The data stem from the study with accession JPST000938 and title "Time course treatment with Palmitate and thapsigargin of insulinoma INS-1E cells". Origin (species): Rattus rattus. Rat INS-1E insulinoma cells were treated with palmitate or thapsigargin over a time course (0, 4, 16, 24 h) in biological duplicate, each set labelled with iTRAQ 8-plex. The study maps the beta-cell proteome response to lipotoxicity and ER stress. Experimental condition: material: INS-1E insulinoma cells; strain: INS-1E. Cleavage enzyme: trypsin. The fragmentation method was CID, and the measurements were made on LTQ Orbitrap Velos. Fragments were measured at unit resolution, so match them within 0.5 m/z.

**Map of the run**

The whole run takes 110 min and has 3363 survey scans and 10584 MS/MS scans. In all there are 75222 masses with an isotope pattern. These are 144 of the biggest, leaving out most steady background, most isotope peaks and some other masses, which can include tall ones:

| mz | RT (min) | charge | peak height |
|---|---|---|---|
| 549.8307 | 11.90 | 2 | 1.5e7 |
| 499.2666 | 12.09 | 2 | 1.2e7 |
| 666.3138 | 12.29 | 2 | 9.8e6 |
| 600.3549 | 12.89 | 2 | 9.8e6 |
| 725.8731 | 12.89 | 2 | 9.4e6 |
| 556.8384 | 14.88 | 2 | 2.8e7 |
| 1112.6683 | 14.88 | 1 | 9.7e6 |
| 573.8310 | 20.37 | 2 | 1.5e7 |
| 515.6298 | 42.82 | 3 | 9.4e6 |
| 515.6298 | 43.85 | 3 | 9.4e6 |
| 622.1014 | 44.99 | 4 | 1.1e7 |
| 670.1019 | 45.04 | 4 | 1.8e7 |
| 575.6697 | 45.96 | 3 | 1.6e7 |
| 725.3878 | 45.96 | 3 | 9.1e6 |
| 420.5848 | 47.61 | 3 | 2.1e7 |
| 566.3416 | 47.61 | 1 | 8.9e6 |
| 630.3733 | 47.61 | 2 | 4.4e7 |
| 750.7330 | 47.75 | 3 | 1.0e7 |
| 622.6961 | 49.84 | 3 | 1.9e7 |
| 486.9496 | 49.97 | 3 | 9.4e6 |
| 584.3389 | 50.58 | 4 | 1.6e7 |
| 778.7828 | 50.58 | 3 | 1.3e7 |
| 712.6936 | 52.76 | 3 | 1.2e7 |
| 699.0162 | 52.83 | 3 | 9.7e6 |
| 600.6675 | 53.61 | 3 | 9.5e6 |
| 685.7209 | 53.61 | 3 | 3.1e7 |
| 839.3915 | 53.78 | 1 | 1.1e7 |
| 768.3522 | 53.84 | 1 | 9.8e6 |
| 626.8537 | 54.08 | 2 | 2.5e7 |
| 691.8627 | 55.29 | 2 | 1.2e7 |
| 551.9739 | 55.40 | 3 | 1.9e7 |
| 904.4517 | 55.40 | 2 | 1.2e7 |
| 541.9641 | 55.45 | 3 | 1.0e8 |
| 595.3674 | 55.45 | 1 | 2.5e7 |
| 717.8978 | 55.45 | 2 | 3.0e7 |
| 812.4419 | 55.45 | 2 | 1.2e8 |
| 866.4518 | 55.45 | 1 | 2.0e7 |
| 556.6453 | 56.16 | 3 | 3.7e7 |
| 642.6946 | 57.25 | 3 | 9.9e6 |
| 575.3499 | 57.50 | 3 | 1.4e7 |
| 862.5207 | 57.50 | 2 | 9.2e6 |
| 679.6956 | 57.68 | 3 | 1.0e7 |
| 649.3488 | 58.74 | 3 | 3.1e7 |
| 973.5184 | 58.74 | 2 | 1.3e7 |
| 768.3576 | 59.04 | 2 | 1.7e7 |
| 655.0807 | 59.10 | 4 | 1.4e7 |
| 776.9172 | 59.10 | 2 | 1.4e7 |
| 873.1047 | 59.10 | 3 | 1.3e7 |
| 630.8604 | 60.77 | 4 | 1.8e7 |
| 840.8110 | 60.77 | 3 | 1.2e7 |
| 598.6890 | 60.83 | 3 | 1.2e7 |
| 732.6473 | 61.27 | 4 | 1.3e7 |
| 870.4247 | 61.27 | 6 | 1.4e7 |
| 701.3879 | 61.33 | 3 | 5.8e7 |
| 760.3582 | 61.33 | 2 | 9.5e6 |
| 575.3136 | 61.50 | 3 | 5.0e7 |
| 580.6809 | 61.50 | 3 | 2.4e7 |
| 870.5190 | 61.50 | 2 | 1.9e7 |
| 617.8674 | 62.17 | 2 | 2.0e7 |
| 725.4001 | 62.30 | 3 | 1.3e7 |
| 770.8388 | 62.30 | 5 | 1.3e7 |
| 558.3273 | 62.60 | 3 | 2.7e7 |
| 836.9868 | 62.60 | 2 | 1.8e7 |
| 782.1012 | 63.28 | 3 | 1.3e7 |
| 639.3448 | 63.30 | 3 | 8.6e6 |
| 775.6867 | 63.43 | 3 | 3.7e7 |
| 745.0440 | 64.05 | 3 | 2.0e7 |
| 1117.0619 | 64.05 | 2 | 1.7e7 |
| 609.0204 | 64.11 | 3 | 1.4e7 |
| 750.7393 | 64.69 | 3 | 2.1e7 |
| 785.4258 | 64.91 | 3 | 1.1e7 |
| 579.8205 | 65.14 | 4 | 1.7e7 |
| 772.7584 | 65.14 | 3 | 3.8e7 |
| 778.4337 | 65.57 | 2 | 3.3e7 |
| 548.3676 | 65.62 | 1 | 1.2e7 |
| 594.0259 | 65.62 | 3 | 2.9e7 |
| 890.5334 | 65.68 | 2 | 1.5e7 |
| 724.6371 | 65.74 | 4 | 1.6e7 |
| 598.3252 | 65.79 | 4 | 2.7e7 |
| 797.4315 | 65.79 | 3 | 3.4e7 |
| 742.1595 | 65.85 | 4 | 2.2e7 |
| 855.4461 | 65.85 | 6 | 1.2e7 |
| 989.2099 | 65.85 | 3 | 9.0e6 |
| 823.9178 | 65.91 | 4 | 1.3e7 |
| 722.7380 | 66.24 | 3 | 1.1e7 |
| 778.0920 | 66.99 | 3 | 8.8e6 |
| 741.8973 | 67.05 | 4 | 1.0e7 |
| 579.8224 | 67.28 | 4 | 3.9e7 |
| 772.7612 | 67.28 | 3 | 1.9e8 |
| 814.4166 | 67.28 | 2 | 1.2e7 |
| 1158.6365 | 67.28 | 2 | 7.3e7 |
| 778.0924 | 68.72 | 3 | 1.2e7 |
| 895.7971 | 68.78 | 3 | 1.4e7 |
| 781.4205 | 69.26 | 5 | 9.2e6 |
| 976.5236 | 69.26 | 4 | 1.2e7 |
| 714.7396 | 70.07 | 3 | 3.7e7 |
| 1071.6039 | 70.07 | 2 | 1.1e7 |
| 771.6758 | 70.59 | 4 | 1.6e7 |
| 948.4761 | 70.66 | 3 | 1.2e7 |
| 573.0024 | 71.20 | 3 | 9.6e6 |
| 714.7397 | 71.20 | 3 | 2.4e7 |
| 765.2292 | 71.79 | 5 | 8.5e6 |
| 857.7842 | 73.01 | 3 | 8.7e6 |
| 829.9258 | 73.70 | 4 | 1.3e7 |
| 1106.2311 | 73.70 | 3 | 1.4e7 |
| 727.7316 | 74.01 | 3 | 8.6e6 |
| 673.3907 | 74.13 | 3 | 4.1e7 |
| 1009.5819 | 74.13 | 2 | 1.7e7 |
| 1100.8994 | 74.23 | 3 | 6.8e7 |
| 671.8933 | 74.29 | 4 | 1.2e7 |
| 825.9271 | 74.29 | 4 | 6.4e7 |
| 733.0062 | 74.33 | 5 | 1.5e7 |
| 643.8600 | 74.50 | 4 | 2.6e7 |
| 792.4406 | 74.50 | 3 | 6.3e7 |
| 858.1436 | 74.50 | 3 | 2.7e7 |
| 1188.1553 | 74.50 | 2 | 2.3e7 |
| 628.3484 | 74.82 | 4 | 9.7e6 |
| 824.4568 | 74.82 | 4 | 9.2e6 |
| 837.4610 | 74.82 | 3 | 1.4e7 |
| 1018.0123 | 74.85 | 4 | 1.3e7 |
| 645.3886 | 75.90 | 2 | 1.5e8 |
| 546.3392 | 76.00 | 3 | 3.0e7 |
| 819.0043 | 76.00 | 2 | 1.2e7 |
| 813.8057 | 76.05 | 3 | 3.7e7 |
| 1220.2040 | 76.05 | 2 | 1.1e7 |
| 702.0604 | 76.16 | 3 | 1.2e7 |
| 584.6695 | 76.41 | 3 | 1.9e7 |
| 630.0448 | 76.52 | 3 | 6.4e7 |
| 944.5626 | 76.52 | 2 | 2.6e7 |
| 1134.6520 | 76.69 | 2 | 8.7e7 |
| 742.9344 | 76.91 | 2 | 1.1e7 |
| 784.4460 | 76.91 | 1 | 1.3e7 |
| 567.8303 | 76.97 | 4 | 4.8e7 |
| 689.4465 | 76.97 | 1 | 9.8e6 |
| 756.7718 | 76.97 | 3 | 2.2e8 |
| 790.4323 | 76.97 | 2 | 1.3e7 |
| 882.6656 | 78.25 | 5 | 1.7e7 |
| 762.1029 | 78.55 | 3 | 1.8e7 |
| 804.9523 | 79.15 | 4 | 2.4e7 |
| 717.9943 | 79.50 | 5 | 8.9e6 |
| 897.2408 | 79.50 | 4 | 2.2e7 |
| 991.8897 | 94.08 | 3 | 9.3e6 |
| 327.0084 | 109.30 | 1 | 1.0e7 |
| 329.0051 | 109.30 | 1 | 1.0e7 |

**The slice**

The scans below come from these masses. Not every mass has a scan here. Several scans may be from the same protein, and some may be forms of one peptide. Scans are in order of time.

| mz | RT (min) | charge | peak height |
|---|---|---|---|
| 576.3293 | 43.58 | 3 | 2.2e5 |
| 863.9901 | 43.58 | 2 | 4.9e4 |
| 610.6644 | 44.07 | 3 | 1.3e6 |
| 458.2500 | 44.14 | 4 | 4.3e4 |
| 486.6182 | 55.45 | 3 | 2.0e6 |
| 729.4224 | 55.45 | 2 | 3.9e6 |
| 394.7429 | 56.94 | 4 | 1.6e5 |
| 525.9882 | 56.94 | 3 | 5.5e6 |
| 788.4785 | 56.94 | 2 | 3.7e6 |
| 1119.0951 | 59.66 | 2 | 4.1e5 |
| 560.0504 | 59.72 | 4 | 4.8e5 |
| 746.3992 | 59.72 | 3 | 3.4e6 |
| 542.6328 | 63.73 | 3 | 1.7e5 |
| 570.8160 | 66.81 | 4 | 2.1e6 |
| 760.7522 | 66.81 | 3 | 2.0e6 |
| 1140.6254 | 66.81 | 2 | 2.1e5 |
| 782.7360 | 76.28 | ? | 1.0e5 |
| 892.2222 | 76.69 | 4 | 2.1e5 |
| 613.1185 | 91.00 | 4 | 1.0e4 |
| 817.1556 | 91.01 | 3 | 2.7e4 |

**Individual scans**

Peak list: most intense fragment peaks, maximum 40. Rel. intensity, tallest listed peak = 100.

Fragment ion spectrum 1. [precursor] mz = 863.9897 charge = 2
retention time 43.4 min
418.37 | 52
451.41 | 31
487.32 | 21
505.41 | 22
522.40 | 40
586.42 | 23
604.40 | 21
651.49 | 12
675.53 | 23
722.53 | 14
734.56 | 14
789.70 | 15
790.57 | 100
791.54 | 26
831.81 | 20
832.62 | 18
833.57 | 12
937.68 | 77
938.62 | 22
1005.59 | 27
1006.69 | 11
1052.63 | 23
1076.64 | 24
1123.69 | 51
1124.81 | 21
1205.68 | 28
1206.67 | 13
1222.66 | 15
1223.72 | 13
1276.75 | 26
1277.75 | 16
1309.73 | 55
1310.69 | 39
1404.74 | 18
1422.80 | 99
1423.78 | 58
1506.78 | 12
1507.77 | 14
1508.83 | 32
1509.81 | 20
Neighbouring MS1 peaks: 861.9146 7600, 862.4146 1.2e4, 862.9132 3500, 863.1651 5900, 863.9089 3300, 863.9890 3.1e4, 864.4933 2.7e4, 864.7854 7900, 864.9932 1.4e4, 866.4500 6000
Match: [iTRAQ8plex]-LSVADSQAEAK[iTRAQ8plex]
Conf.: very strong, 99%
Lower-ranked matches: nothing close
Protein: Stalled ribosome sensor GCN1 (Gcn1, F1LRI5, Rattus norvegicus)
Labelled peaks: y1 +K[iTRAQ8plex] = 451.41, y2 +A = 522.40, y3 +E = 651.49, y4 +A = 722.53, y6 +SQ = 937.68, y7 +D = 1052.63, y8 +A = 1123.69, y9 +V = 1222.66, y10 +S = 1309.73, b1 +[iTRAQ8plex]-L = 418.37, b2 +S = 505.41, b3 +V = 604.40, b4 +A = 675.53, b5 +D = 790.57, b7 +SQ = 1005.59, b8 +A = 1076.64, b9 +E = 1205.68, b10 +A = 1276.75, b2-18 = 487.32, b3-18 = 586.42, b5 13C = 791.54, y6 13C = 938.62, b7 13C = 1006.69, y8 13C = 1124.81, b9 13C = 1206.67, y9 13C = 1223.72, b10 13C = 1277.75, y10 13C = 1310.69

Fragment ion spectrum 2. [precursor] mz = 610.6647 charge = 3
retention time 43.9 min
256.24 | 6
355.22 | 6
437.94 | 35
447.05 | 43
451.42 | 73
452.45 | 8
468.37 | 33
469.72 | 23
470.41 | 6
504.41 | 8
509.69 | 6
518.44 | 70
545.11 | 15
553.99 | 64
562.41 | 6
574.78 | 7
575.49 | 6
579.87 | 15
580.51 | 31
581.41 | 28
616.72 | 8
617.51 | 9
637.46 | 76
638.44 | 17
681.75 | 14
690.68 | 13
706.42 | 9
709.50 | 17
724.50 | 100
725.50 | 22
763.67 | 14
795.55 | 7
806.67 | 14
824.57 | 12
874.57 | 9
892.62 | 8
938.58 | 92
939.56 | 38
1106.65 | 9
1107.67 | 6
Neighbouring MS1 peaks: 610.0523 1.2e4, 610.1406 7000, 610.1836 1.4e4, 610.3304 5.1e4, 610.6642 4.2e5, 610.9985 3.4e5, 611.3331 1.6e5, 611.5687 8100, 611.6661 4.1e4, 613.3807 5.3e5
Match: [iTRAQ8plex]-YLQDNPASGEK[iTRAQ8plex]
Conf.: very strong, 99%
Lower-ranked matches: nothing close
Protein: Lanosterol 14-alpha demethylase (Cyp51a1, Q64654, Rattus norvegicus)
Labelled peaks: y1 +K[iTRAQ8plex] = 451.42, y2 +E = 580.51, y3 +G = 637.46, y4 +S = 724.50, y5 +A = 795.55, y6 +P = 892.62, y6^2 = 447.05, b1 +[iTRAQ8plex]-Y = 468.37, b3 +LQ = 709.50, b4 +D = 824.57, b5 +N = 938.58, b5^2 = 469.72, b6^2 +P = 518.44, b7 +A = 1106.65, b7^2 = 553.99, b10^2 +SGE = 690.68, y2-18 = 562.41, y4-18 = 706.42, y6-18 = 874.57, y6-18^2 = 437.94, b7-18^2 = 545.11, y10^2 or b10-18^2 = 681.75, y1 13C = 452.45, y3 13C = 638.44, y4 13C = 725.50, b5 13C = 939.56, b7 13C = 1107.67

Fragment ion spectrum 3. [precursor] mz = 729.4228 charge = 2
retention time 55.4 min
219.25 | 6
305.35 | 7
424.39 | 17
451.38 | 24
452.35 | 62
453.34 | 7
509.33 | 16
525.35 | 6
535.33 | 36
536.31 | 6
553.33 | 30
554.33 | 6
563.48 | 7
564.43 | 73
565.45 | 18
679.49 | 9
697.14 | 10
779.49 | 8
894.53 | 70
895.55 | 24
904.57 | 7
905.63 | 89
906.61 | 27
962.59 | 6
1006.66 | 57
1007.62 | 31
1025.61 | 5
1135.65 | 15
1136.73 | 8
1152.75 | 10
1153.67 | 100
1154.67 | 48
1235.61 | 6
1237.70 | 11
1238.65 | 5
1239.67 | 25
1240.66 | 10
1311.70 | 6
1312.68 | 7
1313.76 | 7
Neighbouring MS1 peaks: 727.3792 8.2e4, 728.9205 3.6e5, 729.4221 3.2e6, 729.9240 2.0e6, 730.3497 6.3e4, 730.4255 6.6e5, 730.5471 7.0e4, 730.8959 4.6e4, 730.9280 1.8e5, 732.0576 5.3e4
Match: [iTRAQ8plex]-FTPEDLK[iTRAQ8plex]
Conf.: very strong, 98%
Lower-ranked matches: nothing close
Protein: Centrosomal protein of 41 kDa (Cep41, Q4KM37, Rattus norvegicus)
Labelled peaks: y1 +K[iTRAQ8plex] = 451.38, y2 +L = 564.43, y3 +D = 679.49, y5 +PE = 905.63, y6 +T = 1006.66, b1 +[iTRAQ8plex]-F = 452.35, b2 +T = 553.33, b4 +PE = 779.49, b5 +D = 894.53, b2-18 = 535.33, a1 = 424.39, a2 = 525.35, b2-18 13C = 536.31, b2 13C = 554.33, y2 13C = 565.45, b5 13C = 895.55, y5 13C = 906.61

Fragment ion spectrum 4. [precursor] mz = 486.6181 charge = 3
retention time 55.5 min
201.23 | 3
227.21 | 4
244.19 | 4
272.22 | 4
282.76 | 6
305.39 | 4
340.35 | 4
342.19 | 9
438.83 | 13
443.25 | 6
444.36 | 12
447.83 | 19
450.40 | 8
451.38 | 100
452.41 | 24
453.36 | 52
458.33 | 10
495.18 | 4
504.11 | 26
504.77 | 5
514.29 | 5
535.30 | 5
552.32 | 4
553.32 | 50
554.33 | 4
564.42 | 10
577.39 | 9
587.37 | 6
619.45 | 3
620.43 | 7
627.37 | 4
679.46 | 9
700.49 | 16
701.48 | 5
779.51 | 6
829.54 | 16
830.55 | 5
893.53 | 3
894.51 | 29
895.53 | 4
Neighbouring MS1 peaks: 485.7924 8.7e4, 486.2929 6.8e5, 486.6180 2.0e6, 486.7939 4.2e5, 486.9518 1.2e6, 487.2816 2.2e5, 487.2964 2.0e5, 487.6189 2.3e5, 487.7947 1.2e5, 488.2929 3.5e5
The same neutral mass as scan 3, at another charge and at about the same time. Recurring here: that scan's b2, b4, b5, y1, y2 and y3.
Match: [iTRAQ8plex]-FTPEDLK[iTRAQ8plex]
Conf.: very strong, 99%
Lower-ranked matches: nothing close
Protein: Centrosomal protein of 41 kDa (Cep41, Q4KM37, Rattus norvegicus)
Labelled peaks: y1 +K[iTRAQ8plex] = 451.38, y2 +L = 564.42, y2^2 = 282.76, y3 +D = 679.46, y3^2 = 340.35, y5^2 +PE = 453.36, y6^2 +T = 504.11, b2 +[iTRAQ8plex]-FT = 553.32, b4 +PE = 779.51, b5 +D = 894.51, b5^2 = 447.83, y5-18^2 = 444.36, b2-18 = 535.30, b5-18^2 = 438.83, b2 13C = 554.33, b5 13C = 895.53

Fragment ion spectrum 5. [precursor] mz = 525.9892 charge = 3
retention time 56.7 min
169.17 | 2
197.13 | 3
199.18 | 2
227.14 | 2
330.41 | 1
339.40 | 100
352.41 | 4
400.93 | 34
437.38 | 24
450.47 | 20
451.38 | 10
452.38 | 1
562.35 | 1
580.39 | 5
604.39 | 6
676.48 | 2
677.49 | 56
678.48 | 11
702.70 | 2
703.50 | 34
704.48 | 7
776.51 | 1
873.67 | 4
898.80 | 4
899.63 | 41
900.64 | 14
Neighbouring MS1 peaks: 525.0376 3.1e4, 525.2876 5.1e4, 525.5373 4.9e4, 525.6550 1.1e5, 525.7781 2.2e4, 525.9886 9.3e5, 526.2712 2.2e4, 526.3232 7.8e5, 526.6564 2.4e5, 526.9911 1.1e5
Match: [iTRAQ8plex]-ALDVPVPEK[iTRAQ8plex]
Conf.: very strong, 99%
Lower-ranked matches: nothing close
Protein: Fibronectin type III and SPRY domain containing 1-like (Fsd1l, A0A0G2JZ60, Rattus norvegicus)
Labelled peaks: y1 +K[iTRAQ8plex] = 451.38, y2 +E = 580.39, y3 +P = 677.49, y3^2 = 339.40, y4 +V = 776.51, y5 +P = 873.67, y5^2 = 437.38, b3 +[iTRAQ8plex]-ALD = 604.39, b4 +V = 703.50, b4^2 = 352.41, b5^2 +P = 400.93, b6 +V = 899.63, b6^2 = 450.47, y1 13C = 452.38, y3 13C = 678.48, b4 13C = 704.48, b6 13C = 900.64

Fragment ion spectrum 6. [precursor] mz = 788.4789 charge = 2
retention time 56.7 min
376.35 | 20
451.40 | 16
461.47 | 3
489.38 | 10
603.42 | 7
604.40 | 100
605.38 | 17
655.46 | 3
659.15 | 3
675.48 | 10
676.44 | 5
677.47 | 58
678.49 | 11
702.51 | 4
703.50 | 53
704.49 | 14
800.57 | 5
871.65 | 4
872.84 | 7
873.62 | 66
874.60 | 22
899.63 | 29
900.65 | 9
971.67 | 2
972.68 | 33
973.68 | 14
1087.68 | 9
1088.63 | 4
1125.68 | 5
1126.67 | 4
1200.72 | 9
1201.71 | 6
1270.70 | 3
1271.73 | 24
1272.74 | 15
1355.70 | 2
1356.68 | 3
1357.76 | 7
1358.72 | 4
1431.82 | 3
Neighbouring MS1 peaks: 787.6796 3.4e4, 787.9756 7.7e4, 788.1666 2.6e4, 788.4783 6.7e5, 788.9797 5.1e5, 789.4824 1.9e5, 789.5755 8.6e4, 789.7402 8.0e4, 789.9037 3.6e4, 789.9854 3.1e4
Same neutral mass as scan 5, at another charge and at about the same time. Shared peaks include that scan's b3, b4, b6, y1, y3 and y5.
Match: [iTRAQ8plex]-ALDVPVPEK[iTRAQ8plex]
Conf.: very strong, 99%
Lower-ranked matches: nothing close
Protein: Fibronectin type III and SPRY domain containing 1-like (Fsd1l, A0A0G2JZ60, Rattus norvegicus)
Labelled peaks: y1 +K[iTRAQ8plex] = 451.40, y3 +PE = 677.47, y5 +PV = 873.62, y6 +V = 972.68, y7 +D = 1087.68, y8 +L = 1200.72, b1 +[iTRAQ8plex]-A = 376.35, b2 +L = 489.38, b3 +D = 604.40, b4 +V = 703.50, b5 +P = 800.57, b6 +V = 899.63, b8 +PE = 1125.68, a2 = 461.47, a4 = 675.48, a6 = 871.65, b3 13C = 605.38, y3 13C = 678.49, b4 13C = 704.49, y5 13C = 874.60, b6 13C = 900.65, y6 13C = 973.68, y7 13C = 1088.63, b8 13C = 1126.67, y8 13C = 1201.71

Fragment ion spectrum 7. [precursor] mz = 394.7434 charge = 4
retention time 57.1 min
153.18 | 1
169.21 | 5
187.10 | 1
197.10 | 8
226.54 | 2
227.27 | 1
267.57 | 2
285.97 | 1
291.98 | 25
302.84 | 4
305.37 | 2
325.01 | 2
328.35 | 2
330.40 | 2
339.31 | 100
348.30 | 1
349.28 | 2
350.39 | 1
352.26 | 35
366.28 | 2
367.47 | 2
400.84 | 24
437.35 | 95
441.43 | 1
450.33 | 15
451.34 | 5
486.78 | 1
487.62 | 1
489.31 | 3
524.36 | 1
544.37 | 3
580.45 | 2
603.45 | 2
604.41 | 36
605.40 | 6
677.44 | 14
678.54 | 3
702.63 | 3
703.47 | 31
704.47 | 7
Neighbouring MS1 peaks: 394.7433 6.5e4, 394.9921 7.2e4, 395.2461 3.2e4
Same neutral mass as scan 6, in a different charge state and at about the same time. The peaks in common include scan 6's b2, b3, b4 and y3.
Match: [iTRAQ8plex]-ALDVPVPEK[iTRAQ8plex]
Conf.: very strong, 99%
Lower-ranked matches: nothing close
Protein: Fibronectin type III and SPRY domain containing 1-like (Fsd1l, A0A0G2JZ60, Rattus norvegicus)
Labelled peaks: y2 +EK[iTRAQ8plex] = 580.45, y3 +P = 677.44, y3^2 = 339.31, y5^2 +PV = 437.35, y7^2 +DV = 544.37, b2 +[iTRAQ8plex]-AL = 489.31, b3 +D = 604.41, b4 +V = 703.47, b4^2 = 352.26, b5^2 +P = 400.84, b6^2 +V = 450.33, b3 13C = 605.40, y3 13C = 678.54, b4 13C = 704.47

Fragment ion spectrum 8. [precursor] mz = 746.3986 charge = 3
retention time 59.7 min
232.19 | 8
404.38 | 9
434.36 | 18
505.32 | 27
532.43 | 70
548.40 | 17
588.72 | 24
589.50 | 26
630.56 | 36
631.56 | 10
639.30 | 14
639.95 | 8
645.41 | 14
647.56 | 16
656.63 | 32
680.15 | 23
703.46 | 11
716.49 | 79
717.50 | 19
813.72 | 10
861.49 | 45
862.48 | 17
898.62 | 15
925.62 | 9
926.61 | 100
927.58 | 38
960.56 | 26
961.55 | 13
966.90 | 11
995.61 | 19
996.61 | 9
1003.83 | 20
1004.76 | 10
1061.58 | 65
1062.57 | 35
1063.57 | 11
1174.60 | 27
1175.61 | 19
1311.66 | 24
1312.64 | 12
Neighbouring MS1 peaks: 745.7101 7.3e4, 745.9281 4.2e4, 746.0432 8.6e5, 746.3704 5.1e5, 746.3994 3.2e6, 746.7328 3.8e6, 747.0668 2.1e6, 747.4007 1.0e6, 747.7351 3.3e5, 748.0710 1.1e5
Match: [iTRAQ8plex]-EAPNPIHLTVDTGLQN[Deamidated]GR
Conf.: strong, 95%
Lower-ranked matches: nothing close
Protein: Eukaryotic translation initiation factor 3 subunit F (Eif3f, D4AC36, Rattus norvegicus)
Labelled peaks: y2 +GR = 232.19, y6 = 645.41, y8 +DT = 861.49, y9 +V = 960.56, y10 +T = 1061.58, y11 +L = 1174.60, y12 +H = 1311.66, y12^2 = 656.63, b1 +[iTRAQ8plex]-E = 434.36, b2 +A = 505.32, b4 +PN = 716.49, b6 +PI = 926.61, b7^2 +H = 532.43, b9^2 +LT = 639.30, b16^2 = 1003.83, y12-18^2 = 647.56, b9-18^2 = 630.56, b10-18^2 = 680.15, a6 = 898.62, b4 13C = 717.50, y8 13C = 862.48, b6 13C = 927.58, y9 13C = 961.55, y10 13C = 1062.57, y11 13C = 1175.61, y12 13C = 1312.64

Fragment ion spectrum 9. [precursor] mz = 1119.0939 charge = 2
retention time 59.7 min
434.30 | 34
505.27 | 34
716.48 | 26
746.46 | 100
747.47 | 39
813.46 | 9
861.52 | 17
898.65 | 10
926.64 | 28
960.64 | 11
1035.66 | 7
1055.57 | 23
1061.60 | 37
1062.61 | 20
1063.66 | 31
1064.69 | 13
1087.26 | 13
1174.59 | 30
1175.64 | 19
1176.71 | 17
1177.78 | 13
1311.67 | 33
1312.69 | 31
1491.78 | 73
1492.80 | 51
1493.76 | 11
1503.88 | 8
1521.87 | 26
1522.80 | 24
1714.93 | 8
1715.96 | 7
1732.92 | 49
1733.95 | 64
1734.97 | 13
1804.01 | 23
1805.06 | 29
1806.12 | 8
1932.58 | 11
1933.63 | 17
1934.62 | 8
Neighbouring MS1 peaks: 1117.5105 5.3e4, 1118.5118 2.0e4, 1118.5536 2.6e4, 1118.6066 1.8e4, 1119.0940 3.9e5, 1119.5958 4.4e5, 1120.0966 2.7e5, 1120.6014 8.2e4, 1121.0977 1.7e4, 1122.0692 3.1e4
Same neutral mass as scan 8, in a different charge state and at about the same time. Recurring here: that scan's b2, b4, b6, y8, y9, y10, y11 and y12.
Match: [iTRAQ8plex]-EAPNPIHLTVDTGLQN[Deamidated]GR
Conf.: moderate, 80%
Lower-ranked matches: nothing close
Protein: Eukaryotic translation initiation factor 3 subunit F (Eif3f, D4AC36, Rattus norvegicus), if the peptide is right
Labelled peaks: y7 = 746.46, y8 +D = 861.52, y9 +V = 960.64, y10 +T = 1061.60, y11 +L = 1174.59, y12 +H = 1311.67, y14 +PI = 1521.87, y16 +PN = 1732.92, y17 +A = 1804.01, b1 +[iTRAQ8plex]-E = 434.30, b2 +A = 505.27, b4 +PN = 716.48, b5 +P = 813.46, b6 +I = 926.64, b7 +H = 1063.66, b8 +L = 1176.71, b11 +TVD = 1491.78, y14-18 = 1503.88, y16-18 = 1714.93, a6 = 898.65, a7 = 1035.66, y7 13C = 747.47, y10 13C = 1062.61, b7 13C = 1064.69, y11 13C = 1175.64, b8 13C = 1177.78, y12 13C = 1312.69, b11 13C = 1492.80, y14 13C = 1522.80, y16 13C = 1733.95, y17 13C = 1805.06

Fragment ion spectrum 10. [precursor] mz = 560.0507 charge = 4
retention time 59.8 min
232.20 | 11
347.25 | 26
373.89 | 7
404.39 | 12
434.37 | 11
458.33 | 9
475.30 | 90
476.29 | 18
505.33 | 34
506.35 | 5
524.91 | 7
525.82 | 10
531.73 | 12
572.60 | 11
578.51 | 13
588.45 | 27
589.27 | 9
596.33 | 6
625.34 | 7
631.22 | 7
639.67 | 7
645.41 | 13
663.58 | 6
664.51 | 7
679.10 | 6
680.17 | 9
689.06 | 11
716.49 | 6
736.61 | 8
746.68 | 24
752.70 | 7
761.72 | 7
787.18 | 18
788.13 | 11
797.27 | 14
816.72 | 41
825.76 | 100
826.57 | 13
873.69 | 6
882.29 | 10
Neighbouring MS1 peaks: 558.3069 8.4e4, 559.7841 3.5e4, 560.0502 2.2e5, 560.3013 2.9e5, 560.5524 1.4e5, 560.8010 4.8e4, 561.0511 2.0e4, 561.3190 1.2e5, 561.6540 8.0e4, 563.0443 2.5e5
Same neutral mass as scan 8, in a different charge state and at about the same time. Recurring here: that scan's b1, b2, b4, b9^2, y2 and y6.
Match: [iTRAQ8plex]-EAPNPIHLTVDTGLQN[Deamidated]GR
Conf.: very strong, 98%
Lower-ranked matches: nothing close
Protein: Eukaryotic translation initiation factor 3 subunit F (Eif3f, D4AC36, Rattus norvegicus)
Labelled peaks: y2 +GR = 232.20, y3 +N[Deamidated] = 347.25, y4 +Q = 475.30, y5 +L = 588.45, y6 +G = 645.41, y7^2 +T = 373.89, y14^2 = 761.72, y16^3 +PN = 578.51, b1 +[iTRAQ8plex]-E = 434.37, b2 +A = 505.33, b4 +PN = 716.49, b9^2 = 639.67, b10^2 +V = 689.06, b11^2 +D = 746.68, b12^2 +T = 797.27, b13^2 +G = 825.76, b14^2 +L = 882.29, y4-17 = 458.33, b10-18^2 = 680.17, b13-18^2 = 816.72, y4 13C = 476.29, b2 13C = 506.35, y5 13C = 589.27

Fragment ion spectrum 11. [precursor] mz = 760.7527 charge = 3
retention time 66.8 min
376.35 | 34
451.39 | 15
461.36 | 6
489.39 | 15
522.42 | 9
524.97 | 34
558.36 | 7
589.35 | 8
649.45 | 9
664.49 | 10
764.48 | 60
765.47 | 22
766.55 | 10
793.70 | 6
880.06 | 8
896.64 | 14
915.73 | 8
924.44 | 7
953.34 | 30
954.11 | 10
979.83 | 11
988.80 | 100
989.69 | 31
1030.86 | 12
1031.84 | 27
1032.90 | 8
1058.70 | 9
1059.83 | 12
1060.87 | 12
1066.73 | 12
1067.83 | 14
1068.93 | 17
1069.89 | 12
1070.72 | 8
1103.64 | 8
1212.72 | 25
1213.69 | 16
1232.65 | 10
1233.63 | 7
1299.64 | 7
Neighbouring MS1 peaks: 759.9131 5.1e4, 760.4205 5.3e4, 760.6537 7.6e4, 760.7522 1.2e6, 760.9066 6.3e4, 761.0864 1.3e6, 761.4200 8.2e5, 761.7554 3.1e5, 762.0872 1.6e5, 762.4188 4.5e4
Match: [iTRAQ8plex]-ALC[Carbamidomethyl]DPLEEVREAAAK[iTRAQ8plex]
Conf.: very strong, 99%
Lower-ranked matches: nothing close
Protein: Stalled ribosome sensor GCN1 (Gcn1, F1LRI5, Rattus norvegicus)
Labelled peaks: y1 +K[iTRAQ8plex] = 451.39, y2 +A = 522.42, y4 +AA = 664.49, y5 +E = 793.70, y7^2 +VR = 524.97, y8^2 +E = 589.35, y13^2 = 896.64, y14^2 +L = 953.34, b1 +[iTRAQ8plex]-A = 376.35, b2 +L = 489.39, b3 +C[Carbamidomethyl] = 649.45, b4 +D = 764.48, b7 +PLE = 1103.64, b8 +E = 1232.65, b13^2 = 880.06, b14^2 +A = 915.73, a2 = 461.36, b4 13C = 765.47, b8 13C = 1233.63

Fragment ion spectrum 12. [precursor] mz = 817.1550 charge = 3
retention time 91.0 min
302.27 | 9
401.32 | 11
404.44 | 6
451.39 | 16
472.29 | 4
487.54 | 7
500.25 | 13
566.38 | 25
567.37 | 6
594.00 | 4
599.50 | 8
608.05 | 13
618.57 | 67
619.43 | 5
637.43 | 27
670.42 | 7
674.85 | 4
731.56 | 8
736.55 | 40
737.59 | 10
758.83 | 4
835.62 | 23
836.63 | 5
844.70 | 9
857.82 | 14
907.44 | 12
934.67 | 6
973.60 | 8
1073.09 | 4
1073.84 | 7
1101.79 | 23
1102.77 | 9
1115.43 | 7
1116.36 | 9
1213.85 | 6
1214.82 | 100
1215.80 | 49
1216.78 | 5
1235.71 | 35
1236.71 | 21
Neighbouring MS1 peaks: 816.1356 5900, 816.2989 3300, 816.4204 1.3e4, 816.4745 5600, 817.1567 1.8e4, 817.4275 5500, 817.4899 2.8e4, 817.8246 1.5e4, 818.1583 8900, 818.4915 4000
Match: [iTRAQ8plex]-VLTILEQIPGM[Oxidation]VVVADK[iTRAQ8plex]
Conf.: very strong, 99%
Lower-ranked matches: nothing close
Protein: Putative phospholipase B-like 2 (Plbd2, Q4QQW8, Rattus norvegicus)
Labelled peaks: y1 +K[iTRAQ8plex] = 451.39, y2 +D = 566.38, y3 +A = 637.43, y4 +V = 736.55, y5 +V = 835.62, y6 +V = 934.67, y9 +PGM[Oxidation] = 1235.71, y10^2 +I = 674.85, b1 +[iTRAQ8plex]-V = 404.44, b4 +LTI = 731.56, b5 +L = 844.70, b6 +E = 973.60, b7 +Q = 1101.79, b8 +I = 1214.82, b8^2 = 608.05, b13^2 = 857.82, a7 = 1073.84, y9^2 or b3 = 618.57, b14^2 or y14-18^2 = 907.44, y2 13C = 567.37, y4 13C = 737.59, y5 13C = 836.63, b7 13C = 1102.77, b8 13C = 1215.80, y9 13C = 1236.71

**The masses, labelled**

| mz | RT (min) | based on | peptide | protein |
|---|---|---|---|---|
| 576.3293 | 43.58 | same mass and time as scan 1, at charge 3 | [iTRAQ8plex]-LSVADSQAEAK[iTRAQ8plex] | Gcn1 |
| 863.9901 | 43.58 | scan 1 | [iTRAQ8plex]-LSVADSQAEAK[iTRAQ8plex] | Gcn1 |
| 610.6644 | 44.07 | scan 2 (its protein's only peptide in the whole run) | [iTRAQ8plex]-YLQDNPASGEK[iTRAQ8plex] | Cyp51a1 (rests on one peptide) |
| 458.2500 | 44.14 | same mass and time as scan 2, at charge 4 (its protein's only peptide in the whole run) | [iTRAQ8plex]-YLQDNPASGEK[iTRAQ8plex] | Cyp51a1 (rests on one peptide) |
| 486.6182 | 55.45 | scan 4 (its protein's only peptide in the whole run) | [iTRAQ8plex]-FTPEDLK[iTRAQ8plex] | Cep41 (rests on one peptide) |
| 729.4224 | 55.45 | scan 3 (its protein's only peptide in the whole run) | [iTRAQ8plex]-FTPEDLK[iTRAQ8plex] | Cep41 (rests on one peptide) |
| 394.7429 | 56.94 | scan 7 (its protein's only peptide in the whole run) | [iTRAQ8plex]-ALDVPVPEK[iTRAQ8plex] | Fsd1l (rests on one peptide) |
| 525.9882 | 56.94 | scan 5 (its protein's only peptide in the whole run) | [iTRAQ8plex]-ALDVPVPEK[iTRAQ8plex] | Fsd1l (rests on one peptide) |
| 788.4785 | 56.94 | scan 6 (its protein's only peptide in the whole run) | [iTRAQ8plex]-ALDVPVPEK[iTRAQ8plex] | Fsd1l (rests on one peptide) |
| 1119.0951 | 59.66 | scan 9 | [iTRAQ8plex]-EAPNPIHLTVDTGLQN[Deamidated]GR (uncertain) | Eif3f, if the peptide is right |
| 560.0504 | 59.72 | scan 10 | [iTRAQ8plex]-EAPNPIHLTVDTGLQN[Deamidated]GR | Eif3f |
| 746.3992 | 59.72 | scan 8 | [iTRAQ8plex]-EAPNPIHLTVDTGLQN[Deamidated]GR | Eif3f |
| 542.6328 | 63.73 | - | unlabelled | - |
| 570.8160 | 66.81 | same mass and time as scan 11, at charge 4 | [iTRAQ8plex]-ALC[Carbamidomethyl]DPLEEVREAAAK[iTRAQ8plex] | Gcn1 |
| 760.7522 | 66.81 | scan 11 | [iTRAQ8plex]-ALC[Carbamidomethyl]DPLEEVREAAAK[iTRAQ8plex] | Gcn1 |
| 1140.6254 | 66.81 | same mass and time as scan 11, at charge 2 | [iTRAQ8plex]-ALC[Carbamidomethyl]DPLEEVREAAAK[iTRAQ8plex] | Gcn1 |
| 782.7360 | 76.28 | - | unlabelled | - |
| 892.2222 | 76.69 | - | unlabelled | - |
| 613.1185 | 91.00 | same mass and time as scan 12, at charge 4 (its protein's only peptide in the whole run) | [iTRAQ8plex]-VLTILEQIPGM[Oxidation]VVVADK[iTRAQ8plex] | Plbd2 (rests on one peptide) |
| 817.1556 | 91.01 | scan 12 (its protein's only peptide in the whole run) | [iTRAQ8plex]-VLTILEQIPGM[Oxidation]VVVADK[iTRAQ8plex] | Plbd2 (rests on one peptide) |

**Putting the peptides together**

- Scans 1 and 11: 2 peptides of Stalled ribosome sensor GCN1 (Gcn1, F1LRI5, Rattus norvegicus). These scans cover residues 499-509 and 2013-2027 of its 2671 residues.